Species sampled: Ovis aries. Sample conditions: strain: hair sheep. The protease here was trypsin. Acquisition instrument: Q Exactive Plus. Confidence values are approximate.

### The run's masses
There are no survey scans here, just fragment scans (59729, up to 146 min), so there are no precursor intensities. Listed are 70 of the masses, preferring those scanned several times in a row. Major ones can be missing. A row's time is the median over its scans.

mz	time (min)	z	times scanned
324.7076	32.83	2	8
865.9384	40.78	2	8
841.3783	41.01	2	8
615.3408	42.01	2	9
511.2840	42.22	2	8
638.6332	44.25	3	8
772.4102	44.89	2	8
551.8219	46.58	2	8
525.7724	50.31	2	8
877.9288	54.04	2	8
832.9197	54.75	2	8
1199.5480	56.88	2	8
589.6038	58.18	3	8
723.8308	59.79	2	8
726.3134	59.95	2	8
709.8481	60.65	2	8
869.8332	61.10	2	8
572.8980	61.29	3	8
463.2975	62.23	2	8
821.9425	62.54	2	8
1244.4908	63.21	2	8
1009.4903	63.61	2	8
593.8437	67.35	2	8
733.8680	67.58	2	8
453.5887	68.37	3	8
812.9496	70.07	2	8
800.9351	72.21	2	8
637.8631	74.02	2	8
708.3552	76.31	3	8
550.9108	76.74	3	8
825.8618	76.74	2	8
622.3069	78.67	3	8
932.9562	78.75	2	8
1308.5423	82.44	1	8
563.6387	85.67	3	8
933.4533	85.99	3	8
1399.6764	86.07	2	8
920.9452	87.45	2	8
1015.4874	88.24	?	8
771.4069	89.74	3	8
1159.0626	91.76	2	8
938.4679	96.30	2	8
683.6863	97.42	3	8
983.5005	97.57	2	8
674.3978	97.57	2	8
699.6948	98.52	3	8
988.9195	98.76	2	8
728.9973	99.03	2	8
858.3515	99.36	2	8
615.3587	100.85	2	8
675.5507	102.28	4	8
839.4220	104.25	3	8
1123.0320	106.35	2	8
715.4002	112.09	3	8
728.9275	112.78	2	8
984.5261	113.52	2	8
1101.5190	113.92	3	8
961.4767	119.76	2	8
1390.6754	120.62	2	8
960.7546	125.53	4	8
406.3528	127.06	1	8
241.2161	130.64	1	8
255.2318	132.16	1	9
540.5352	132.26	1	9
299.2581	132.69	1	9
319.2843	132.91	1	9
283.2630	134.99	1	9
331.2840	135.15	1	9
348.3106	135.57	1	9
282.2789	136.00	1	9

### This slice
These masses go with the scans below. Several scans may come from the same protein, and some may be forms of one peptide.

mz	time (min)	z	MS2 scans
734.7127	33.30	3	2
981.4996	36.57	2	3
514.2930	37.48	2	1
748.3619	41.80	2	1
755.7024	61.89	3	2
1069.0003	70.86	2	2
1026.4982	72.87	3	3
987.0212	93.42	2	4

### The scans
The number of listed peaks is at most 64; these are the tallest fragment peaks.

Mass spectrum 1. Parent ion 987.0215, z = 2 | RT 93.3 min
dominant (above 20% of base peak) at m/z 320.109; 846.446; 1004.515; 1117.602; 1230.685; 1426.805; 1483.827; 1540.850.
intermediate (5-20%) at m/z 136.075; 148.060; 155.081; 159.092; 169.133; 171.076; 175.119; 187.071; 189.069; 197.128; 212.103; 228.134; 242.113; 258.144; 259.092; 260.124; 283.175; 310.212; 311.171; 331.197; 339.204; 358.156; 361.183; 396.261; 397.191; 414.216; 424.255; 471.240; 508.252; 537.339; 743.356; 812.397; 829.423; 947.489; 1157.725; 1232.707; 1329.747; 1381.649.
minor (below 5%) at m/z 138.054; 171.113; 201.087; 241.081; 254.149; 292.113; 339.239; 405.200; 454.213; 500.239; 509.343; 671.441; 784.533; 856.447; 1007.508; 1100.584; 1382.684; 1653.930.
Peak labels: 175.119 y1; 361.183 y3; 508.252 y4; 846.446 y7; 947.489 y8; 1004.515 y9; 1117.602 y10; 1230.685 y11; 1329.747 y12; 1426.805 y13; 1483.827 y14; 1540.850 y15; 1653.930 y16; 189.069 b2; 320.109 b3; 743.356 b8; 856.447 b9; 829.423 y7-NH3; 292.113 a3; 155.081 int. GP; 169.133 int. PV-CO; 171.113 int. LG; 187.071 int. GE; 197.128 int. PV; 212.103 int. GGP; 228.134 int. LGG; 254.149 int. GPV; 310.212 int. PVL; 311.171 int. GGPV; 339.204 int. PLQ
Likeliest peptide: MGMLGGPVLLGTPLQFGER
Probability: 99%
Alternative assignments: -
Protein: Uncharacterized protein (LOC105603539, A0AC11DJI0)

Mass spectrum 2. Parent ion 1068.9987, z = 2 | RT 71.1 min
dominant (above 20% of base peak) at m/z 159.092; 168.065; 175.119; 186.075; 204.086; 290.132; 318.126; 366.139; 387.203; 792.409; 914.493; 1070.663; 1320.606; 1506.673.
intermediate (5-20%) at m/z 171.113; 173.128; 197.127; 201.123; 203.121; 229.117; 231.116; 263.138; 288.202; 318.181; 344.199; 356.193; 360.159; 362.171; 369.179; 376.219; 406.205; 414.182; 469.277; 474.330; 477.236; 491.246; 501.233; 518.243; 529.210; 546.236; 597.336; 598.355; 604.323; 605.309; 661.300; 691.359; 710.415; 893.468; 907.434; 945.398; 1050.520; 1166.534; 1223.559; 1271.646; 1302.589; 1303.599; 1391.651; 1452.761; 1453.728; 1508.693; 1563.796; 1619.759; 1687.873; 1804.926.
Peak labels: 376.219 y3; 491.246 y4; 691.359 y6; 792.409 y7; 907.434 y8; 1166.534 y10; 1223.559 y11; 1320.606 y12; 1391.651 y13; 1506.673 y14; 1619.759 y15; 201.123 b2; 387.203 b3; 518.243 b4; 1302.589 y12-H2O; 173.128 a2; 360.159 int. MLD; 414.182 int. PGMQ; 529.210 int. PGMQD; 546.236 int. WMLD; 159.092 immonium W; 1303.599 y12-H2O M+1
Likeliest peptide: TVWMLDAPGMQDTSLDQTK
Probability: 99%
Alternative assignments: -
Protein: Uncharacterized protein (LOC105603539, A0AC11DJI0)

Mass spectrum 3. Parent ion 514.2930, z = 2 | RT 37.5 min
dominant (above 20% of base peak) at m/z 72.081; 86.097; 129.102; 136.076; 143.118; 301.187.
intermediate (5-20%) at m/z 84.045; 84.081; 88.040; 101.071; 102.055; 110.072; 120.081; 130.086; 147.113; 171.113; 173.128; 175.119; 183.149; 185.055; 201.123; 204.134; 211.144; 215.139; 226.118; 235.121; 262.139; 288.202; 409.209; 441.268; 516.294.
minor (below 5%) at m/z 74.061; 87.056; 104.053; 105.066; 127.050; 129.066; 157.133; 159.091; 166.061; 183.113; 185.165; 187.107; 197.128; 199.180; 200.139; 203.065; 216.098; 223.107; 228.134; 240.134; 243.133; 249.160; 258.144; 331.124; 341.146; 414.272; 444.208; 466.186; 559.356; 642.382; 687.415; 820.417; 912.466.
Peak labels: 147.113 y1; 204.134 y2; 301.187 y3; 414.272 y4; 642.382 y6; 171.113 b2; 258.144 b3; 129.102 y1-H2O; 130.086 y1-NH3; 187.107 y2-NH3; 240.134 b3-H2O; 143.118 a2; 331.124 int. SQD; 444.208 int. LSQD; 84.045 immonium Q-NH3; 84.081 immonium K-NH3; 86.097 immonium L/I; 88.040 immonium D; 101.071 immonium Q
Likeliest peptide: GLSQDLLPGK
Probability: 99%
Alternative assignments: -
Protein: Uncharacterized protein (LOC105603539, A0AC11DJI0)

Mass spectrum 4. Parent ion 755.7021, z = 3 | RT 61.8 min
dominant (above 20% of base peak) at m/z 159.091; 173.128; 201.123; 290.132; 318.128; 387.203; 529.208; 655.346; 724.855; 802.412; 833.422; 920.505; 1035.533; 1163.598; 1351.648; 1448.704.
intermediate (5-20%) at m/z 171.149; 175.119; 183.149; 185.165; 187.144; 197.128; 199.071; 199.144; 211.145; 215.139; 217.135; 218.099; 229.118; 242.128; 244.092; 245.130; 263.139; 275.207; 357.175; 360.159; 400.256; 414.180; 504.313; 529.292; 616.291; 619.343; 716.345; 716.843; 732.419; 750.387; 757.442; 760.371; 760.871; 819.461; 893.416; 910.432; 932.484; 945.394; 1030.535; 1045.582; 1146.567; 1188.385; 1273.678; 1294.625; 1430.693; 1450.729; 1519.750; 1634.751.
Against scan 2, this peptide measures about 128.10 Da heavier. The peaks in common include scan 2's b2 and b3. Moved by the same mass: scan 2's y3 to 504.313 (y4 here), y4 to 619.343 (y5 here), y6 to 819.461 (y7 here), y7 to 920.505 (y8 here), y8 to 1035.533 (y9 here).
Peak labels: 275.207 y2; 504.313 y4; 619.343 y5; 732.419 y6; 819.461 y7; 920.505 y8; 1035.533 y9; 1163.598 y10; 1294.625 y11; 1351.648 y12; 1448.704 y13; 724.855 y13 2+; 1519.750 y14; 760.371 y14 2+; 1634.751 y15; 201.123 b2; 387.203 b3; 1146.567 y10-NH3; 1430.693 y13-H2O; 716.345 y13-NH3 2+; 173.128 a2; 217.135 int. ML-CO; 229.118 int. LD; 244.092 int. QD; 245.130 int. ML; 290.132 int. WM-CO; 318.128 int. WM; 357.175 int. LDQ; 360.159 int. MLD; 414.180 int. PGMQ; 529.208 int. PGMQD; 159.091 immonium W; 716.843 y13-NH3 2+ M+1; 760.871 y14 2+ M+1
Likeliest peptide: TVWMLDAPGMQDTSLDQTKK
Probability: 99%
Alternative assignments: -
Protein: Uncharacterized protein (LOC105603539, A0AC11DJI0)

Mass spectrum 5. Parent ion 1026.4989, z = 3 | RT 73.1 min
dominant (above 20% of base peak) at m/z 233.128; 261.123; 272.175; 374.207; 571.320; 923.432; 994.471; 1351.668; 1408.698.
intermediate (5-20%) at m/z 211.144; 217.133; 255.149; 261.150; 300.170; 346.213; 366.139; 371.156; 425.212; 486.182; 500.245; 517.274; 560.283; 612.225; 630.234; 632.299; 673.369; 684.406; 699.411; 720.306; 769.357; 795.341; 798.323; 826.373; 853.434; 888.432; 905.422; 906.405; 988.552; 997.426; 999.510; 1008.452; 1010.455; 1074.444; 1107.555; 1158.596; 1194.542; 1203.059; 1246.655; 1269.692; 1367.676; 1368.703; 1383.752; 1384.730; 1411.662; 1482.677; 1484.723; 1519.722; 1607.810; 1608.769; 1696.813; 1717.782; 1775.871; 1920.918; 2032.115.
Peak labels: 517.274 y5; 632.299 y6; 769.357 y7; 826.373 y8; 923.432 y9; 994.471 y10; 1107.555 y11; 1351.668 y13; 1408.698 y14; 1607.810 y16; 1775.871 y18; 888.432 y18 2+; 1203.059 y25 2+; 300.170 b2; 560.283 b4; 673.369 b5; 500.245 y5-NH3; 905.422 y9-H2O; 906.405 y9-NH3; 1519.722 y15-NH3; 1194.542 y25-NH3 2+; 272.175 a2; 211.144 int. LP; 233.128 int. PY-CO; 261.123 int. PY; 371.156 int. PSGE; 374.207 int. LPY; 425.212 int. PAAQG; 486.182 int. PSGED
Likeliest peptide: WLPYIPSGEDGSPAAQGPFLAPGHDQGQGK
Probability: 90%
Alternative assignments: -
Protein: Uncharacterized protein (LOC105603539, A0AC11DJI0)

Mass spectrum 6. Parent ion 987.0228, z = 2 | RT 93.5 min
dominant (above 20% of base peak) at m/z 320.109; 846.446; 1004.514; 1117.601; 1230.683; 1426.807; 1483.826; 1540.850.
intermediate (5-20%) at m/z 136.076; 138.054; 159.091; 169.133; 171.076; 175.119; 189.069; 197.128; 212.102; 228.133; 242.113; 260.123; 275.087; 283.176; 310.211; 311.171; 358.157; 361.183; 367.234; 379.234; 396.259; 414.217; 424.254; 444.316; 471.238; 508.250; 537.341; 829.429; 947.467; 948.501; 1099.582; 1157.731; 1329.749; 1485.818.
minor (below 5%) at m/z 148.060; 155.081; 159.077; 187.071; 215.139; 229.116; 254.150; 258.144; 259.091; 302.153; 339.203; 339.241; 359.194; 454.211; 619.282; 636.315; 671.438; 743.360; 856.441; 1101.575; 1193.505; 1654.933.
Same precursor as scan 1 and at about the same time. Recurring here: that scan's y7, y9, y10, y11, y12, y13, y14 and y15.
Peak labels: 175.119 y1; 361.183 y3; 508.250 y4; 636.315 y5; 846.446 y7; 1004.514 y9; 1117.601 y10; 1230.683 y11; 1329.749 y12; 1426.807 y13; 1483.826 y14; 1540.850 y15; 189.069 b2; 320.109 b3; 743.360 b8; 856.441 b9; 619.282 y5-NH3; 1099.582 y10-H2O; 155.081 int. GP; 159.077 int. GT; 169.133 int. PV-CO; 187.071 int. GE; 197.128 int. PV; 212.102 int. GGP; 228.133 int. LGG; 254.150 int. GPV; 302.153 int. GML; 310.211 int. PVL; 311.171 int. GGPV; 339.203 int. PLQ; 367.234 int. GPVL
Likeliest peptide: MGMLGGPVLLGTPLQFGER
Probability: 99%
Alternative assignments: -
Protein: Uncharacterized protein (LOC105603539, A0AC11DJI0)

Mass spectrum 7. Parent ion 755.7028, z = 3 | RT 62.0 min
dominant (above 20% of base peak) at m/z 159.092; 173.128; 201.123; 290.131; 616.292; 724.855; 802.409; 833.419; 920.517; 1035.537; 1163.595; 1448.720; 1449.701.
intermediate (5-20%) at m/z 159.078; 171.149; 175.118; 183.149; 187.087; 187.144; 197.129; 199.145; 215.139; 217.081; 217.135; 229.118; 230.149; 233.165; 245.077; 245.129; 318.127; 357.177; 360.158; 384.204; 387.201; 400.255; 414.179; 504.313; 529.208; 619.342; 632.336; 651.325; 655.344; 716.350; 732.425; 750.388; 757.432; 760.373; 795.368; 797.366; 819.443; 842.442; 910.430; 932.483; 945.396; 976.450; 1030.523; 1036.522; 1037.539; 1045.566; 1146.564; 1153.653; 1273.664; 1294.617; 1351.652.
Same precursor as scan 4 and at about the same time. Shared peaks include that scan's y8, y9, y10, y11, y12, y13, y13 2+ and y14 2+.
Peak labels: 504.313 y4; 619.342 y5; 732.425 y6; 819.443 y7; 920.517 y8; 1035.537 y9; 1163.595 y10; 1294.617 y11; 1351.652 y12; 1448.720 y13; 724.855 y13 2+; 760.373 y14 2+; 201.123 b2; 387.201 b3; 1146.564 y10-NH3; 716.350 y13-NH3 2+; 173.128 a2; 217.081 int. DT; 229.118 int. LD; 230.149 int. TK; 290.131 int. WM-CO; 318.127 int. WM; 357.177 int. LDQ; 360.158 int. MLD; 414.179 int. PGMQ; 529.208 int. PGMQD; 159.092 immonium W
Likeliest peptide: TVWMLDAPGMQDTSLDQTKK
Probability: 99%
Alternative assignments: -
Protein: Uncharacterized protein (LOC105603539, A0AC11DJI0)

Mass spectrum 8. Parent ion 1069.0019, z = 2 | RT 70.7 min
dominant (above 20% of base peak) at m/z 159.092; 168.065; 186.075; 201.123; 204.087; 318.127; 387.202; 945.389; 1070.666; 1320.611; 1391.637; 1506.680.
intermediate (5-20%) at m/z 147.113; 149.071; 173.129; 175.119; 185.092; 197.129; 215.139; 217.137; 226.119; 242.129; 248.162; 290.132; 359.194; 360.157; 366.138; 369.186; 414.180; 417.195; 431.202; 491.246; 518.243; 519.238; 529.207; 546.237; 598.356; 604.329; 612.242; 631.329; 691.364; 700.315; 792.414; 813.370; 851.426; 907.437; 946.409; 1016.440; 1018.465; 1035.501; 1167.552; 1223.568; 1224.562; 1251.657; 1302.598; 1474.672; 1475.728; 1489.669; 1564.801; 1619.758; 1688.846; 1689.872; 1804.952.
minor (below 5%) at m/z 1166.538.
The same precursor as scan 2 and at about the same time. Shared peaks include that scan's y7, y8, y10, y11, y12, y13, y14 and y15.
Peak labels: 147.113 y1; 248.162 y2; 491.246 y4; 604.329 y5; 691.364 y6; 792.414 y7; 907.437 y8; 1035.501 y9; 1166.538 y10; 1223.568 y11; 1320.611 y12; 1391.637 y13; 1506.680 y14; 1619.758 y15; 1018.465 y18 2+; 201.123 b2; 387.202 b3; 518.243 b4; 631.329 b5; 359.194 y3-NH3; 1302.598 y12-H2O; 1489.669 y14-NH3; 173.129 a2; 226.119 int. APG; 290.132 int. WM-CO; 318.127 int. WM; 360.157 int. MLD; 414.180 int. PGMQ; 417.195 int. VWM; 529.207 int. PGMQD; 546.237 int. WMLD; 159.092 immonium W; 1224.562 y11 M+1
Likeliest peptide: TVWMLDAPGMQDTSLDQTK
Probability: 99%
Alternative assignments: -
Protein: Uncharacterized protein (LOC105603539, A0AC11DJI0)

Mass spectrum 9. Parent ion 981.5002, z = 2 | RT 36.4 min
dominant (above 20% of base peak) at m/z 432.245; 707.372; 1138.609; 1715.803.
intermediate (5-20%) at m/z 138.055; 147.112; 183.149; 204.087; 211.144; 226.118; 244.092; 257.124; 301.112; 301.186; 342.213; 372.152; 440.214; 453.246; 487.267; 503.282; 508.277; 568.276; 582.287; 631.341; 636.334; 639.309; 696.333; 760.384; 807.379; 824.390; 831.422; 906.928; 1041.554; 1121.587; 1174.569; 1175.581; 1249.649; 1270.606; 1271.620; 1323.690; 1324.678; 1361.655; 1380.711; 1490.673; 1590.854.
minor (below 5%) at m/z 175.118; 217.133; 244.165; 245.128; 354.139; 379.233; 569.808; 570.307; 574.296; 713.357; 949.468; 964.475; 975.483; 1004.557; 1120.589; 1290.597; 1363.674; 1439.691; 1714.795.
Peak labels: 147.112 y1; 432.245 y4; 503.282 y5; 631.341 y6; 760.384 y7; 831.422 y8; 1041.554 y10; 1138.609 y11; 569.808 y11 2+; 1323.690 y13; 1380.711 y14; 1590.854 y16; 257.124 b3; 372.152 b4; 582.287 b6; 639.309 b7; 696.333 b8; 824.390 b9; 1120.589 y11-H2O; 1121.587 y11-NH3; 1249.649 y12-NH3; 1363.674 y14-NH3; 354.139 b4-H2O; 183.149 int. PL-CO; 211.144 int. PL; 226.118 int. QP; 244.092 int. QD; 301.112 int. GQD; 379.233 int. PPLA; 453.246 int. PLGGQ; 508.277 int. PPLAE; 636.334 int. PPLAEQ; 570.307 y11 2+ M+1
Likeliest peptide: AGQDPLGGQPPLAEQAPSTK
Probability: 99%
Alternative assignments: -
Protein: Uncharacterized protein (LOC105603539, A0AC11DJI0)

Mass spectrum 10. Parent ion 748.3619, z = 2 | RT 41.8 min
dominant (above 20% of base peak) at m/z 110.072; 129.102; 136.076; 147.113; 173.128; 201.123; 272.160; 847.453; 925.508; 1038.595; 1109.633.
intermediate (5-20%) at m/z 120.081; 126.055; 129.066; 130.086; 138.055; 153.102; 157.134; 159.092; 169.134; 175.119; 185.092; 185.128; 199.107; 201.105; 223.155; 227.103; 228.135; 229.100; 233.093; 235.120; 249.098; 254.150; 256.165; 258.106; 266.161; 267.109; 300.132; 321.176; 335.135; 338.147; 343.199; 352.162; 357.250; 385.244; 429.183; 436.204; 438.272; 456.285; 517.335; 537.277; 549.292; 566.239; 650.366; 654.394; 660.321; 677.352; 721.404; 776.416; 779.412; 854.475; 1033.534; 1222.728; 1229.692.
Peak labels: 147.113 y1; 321.176 y3; 436.204 y4; 549.292 y5; 677.352 y6; 776.416 y7; 847.453 y8; 1033.534 y9; 335.135 b3; 129.102 y1-H2O; 130.086 y1-NH3; 660.321 y6-NH3; 300.132 int. GNQ; 136.076 immonium Y; 159.092 immonium W
Likeliest peptide: YGNQWAVQLDSSK
Probability: 99%
Alternative assignments: -
Protein: Uncharacterized protein (LOC105603539, A0AC11DJI0)
Likely co-fragmented peptide: SLALAIAAEHKLEK (2+), giving 201.123 b2; 272.160 b3; 385.244 b4; 456.285 b5; 517.335 y4; 654.394 y5; 854.475 y7; 925.508 y8; 1038.595 y9; 1109.633 y10

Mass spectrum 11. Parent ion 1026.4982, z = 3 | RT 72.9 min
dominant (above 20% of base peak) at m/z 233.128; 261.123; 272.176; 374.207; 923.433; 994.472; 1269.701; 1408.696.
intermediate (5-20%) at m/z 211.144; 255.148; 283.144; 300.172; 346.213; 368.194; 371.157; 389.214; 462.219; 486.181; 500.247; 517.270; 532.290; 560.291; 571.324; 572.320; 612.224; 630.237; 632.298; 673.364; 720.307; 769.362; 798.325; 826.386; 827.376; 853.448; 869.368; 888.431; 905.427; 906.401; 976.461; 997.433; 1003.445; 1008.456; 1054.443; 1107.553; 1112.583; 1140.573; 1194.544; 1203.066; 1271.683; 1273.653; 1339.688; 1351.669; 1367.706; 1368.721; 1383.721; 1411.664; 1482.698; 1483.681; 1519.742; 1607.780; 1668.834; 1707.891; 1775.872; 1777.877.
The same precursor as scan 5 and at about the same time. Shared peaks include that scan's y10, y11, y13, y14, y16, y18, y18 2+ and y25 2+.
Peak labels: 389.214 y4; 517.270 y5; 632.298 y6; 769.362 y7; 826.386 y8; 923.433 y9; 462.219 y9 2+; 994.472 y10; 1107.553 y11; 1351.669 y13; 1408.696 y14; 1607.780 y16; 1775.872 y18; 888.431 y18 2+; 1203.066 y25 2+; 300.172 b2; 560.291 b4; 673.364 b5; 500.247 y5-NH3; 905.427 y9-H2O; 906.401 y9-NH3; 976.461 y10-H2O; 1519.742 y15-NH3; 1194.544 y25-NH3 2+; 272.176 a2; 532.290 a4; 211.144 int. LP; 233.128 int. PY-CO; 261.123 int. PY; 368.194 int. PAAQ; 371.157 int. PSGE; 374.207 int. LPY; 486.181 int. PSGED
Likeliest peptide: WLPYIPSGEDGSPAAQGPFLAPGHDQGQGK
Probability: 99%
Alternative assignments: -
Protein: Uncharacterized protein (LOC105603539, A0AC11DJI0)

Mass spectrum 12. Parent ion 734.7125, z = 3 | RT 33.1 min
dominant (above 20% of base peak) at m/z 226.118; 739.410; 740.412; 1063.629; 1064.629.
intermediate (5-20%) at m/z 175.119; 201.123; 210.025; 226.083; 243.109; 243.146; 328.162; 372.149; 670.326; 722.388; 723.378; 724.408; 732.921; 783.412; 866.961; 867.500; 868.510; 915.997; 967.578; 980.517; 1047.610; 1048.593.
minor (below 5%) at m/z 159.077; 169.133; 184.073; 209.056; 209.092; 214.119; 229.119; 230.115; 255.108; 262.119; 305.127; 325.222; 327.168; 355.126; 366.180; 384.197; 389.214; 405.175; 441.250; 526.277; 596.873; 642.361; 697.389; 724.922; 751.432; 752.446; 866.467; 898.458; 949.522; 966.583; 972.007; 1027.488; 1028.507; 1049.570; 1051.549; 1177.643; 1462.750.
Peak labels: 389.214 y3; 526.277 y4; 670.326 y6; 783.412 y7; 1027.488 y9; 1462.750 y13; 866.467 y15 2+; 915.997 y16 2+; 980.517 y17 2+; 243.109 b2; 372.149 b3; 740.412 b6; 1047.610 b9; 1028.507 b18 2+; 972.007 y17-NH3 2+; 226.083 b2-NH3; 355.126 b3-NH3; 722.388 b6-H2O; 723.378 b6-NH3; 898.458 b16-H2O 2+
Likeliest peptide: NQEVLRPPLQEDIGSHNQK
Probability: 99%
Alternative assignments: -
Protein: Uncharacterized protein (LOC105603539, A0AC11DJI0)

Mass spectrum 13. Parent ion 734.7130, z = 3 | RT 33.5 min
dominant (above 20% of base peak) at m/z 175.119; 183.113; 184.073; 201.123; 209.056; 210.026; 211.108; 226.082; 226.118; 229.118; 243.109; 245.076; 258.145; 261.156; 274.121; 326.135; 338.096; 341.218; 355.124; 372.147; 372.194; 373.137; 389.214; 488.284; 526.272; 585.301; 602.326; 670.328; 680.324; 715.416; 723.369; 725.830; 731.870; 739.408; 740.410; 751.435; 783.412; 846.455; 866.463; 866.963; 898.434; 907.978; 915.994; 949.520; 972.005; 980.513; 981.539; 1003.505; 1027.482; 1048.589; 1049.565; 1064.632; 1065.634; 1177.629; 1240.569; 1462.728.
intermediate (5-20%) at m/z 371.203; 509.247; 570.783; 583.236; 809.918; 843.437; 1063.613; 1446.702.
Same precursor as scan 12 and at about the same time. The peaks in common include that scan's y4, y6, y7, y9, y13, y15 2+, y16 2+ and y17 2+.
Peak labels: 389.214 y3; 526.272 y4; 670.328 y6; 783.412 y7; 898.434 y8; 1027.482 y9; 1462.728 y13; 731.870 y13 2+; 809.918 y14 2+; 866.463 y15 2+; 915.994 y16 2+; 980.513 y17 2+; 243.109 b2; 372.147 b3; 740.410 b6; 258.145 y2-NH3; 371.203 y3-H2O; 372.194 y3-NH3; 509.247 y4-NH3; 972.005 y17-NH3 2+; 226.082 b2-NH3; 355.124 b3-NH3; 723.369 b6-NH3; 373.137 int. QED; 680.324 int. PPLQED; 866.963 y15 2+ M+1
Likeliest peptide: NQEVLRPPLQEDIGSHNQK
Probability: 99%
Alternative assignments: -
Protein: Uncharacterized protein (LOC105603539, A0AC11DJI0)

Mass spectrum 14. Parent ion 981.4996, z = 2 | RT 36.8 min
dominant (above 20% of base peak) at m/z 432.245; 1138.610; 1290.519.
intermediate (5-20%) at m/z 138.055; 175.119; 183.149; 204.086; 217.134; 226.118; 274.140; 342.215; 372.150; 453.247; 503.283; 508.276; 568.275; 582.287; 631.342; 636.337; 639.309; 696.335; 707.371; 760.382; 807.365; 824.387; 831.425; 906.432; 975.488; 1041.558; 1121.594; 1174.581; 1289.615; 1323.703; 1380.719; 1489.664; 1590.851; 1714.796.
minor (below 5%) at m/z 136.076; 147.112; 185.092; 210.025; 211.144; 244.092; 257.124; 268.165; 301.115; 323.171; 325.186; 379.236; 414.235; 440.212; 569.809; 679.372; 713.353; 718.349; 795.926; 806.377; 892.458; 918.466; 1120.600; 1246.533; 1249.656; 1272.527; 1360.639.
The same precursor as scan 9 and at about the same time. Recurring here: that scan's y7, y8, y10, y11, y11 2+, y13, y14 and y16.
Peak labels: 147.112 y1; 432.245 y4; 503.283 y5; 631.342 y6; 760.382 y7; 831.425 y8; 1041.558 y10; 1138.610 y11; 569.809 y11 2+; 1323.703 y13; 1380.719 y14; 1590.851 y16; 795.926 y16 2+; 257.124 b3; 372.150 b4; 582.287 b6; 639.309 b7; 696.335 b8; 824.387 b9; 414.235 y4-H2O; 1120.600 y11-H2O; 1121.594 y11-NH3; 1249.656 y12-NH3; 806.377 b9-H2O; 807.365 b9-NH3; 183.149 int. PL-CO; 185.092 int. PS; 211.144 int. PL; 226.118 int. QP; 244.092 int. QD; 268.165 int. PLG; 301.115 int. GQD; 323.171 int. QPP; 325.186 int. PLGG; 379.236 int. PPLA; 453.247 int. PLGGQ; 508.276 int. PPLAE; 636.337 int. PPLAEQ
Likeliest peptide: AGQDPLGGQPPLAEQAPSTK
Probability: 99%
Alternative assignments: -
Protein: Uncharacterized protein (LOC105603539, A0AC11DJI0)

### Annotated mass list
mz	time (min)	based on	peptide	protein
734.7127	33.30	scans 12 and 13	NQEVLRPPLQEDIGSHNQK	Uncharacterized protein (A0AC11DJI0)
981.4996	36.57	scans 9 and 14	AGQDPLGGQPPLAEQAPSTK	Uncharacterized protein (A0AC11DJI0)
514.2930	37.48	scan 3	GLSQDLLPGK	Uncharacterized protein (A0AC11DJI0)
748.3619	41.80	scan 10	YGNQWAVQLDSSK	Uncharacterized protein (A0AC11DJI0)
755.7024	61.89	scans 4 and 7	TVWMLDAPGMQDTSLDQTKK	Uncharacterized protein (A0AC11DJI0)
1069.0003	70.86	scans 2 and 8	TVWMLDAPGMQDTSLDQTK	Uncharacterized protein (A0AC11DJI0)
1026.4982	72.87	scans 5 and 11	WLPYIPSGEDGSPAAQGPFLAPGHDQGQGK	Uncharacterized protein (A0AC11DJI0)
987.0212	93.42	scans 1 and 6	MGMLGGPVLLGTPLQFGER	Uncharacterized protein (A0AC11DJI0)

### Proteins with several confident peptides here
- Scans 1, 2, 3, 4, 5, 6, 7, 8, 9, 10, 11, 12, 13 and 14: 8 peptides of Uncharacterized protein (LOC105603539, A0AC11DJI0). These scans cover residues 185-214, 262-284, 537-555, 578-597, 615-633 and 646-665 of its 1204 residues.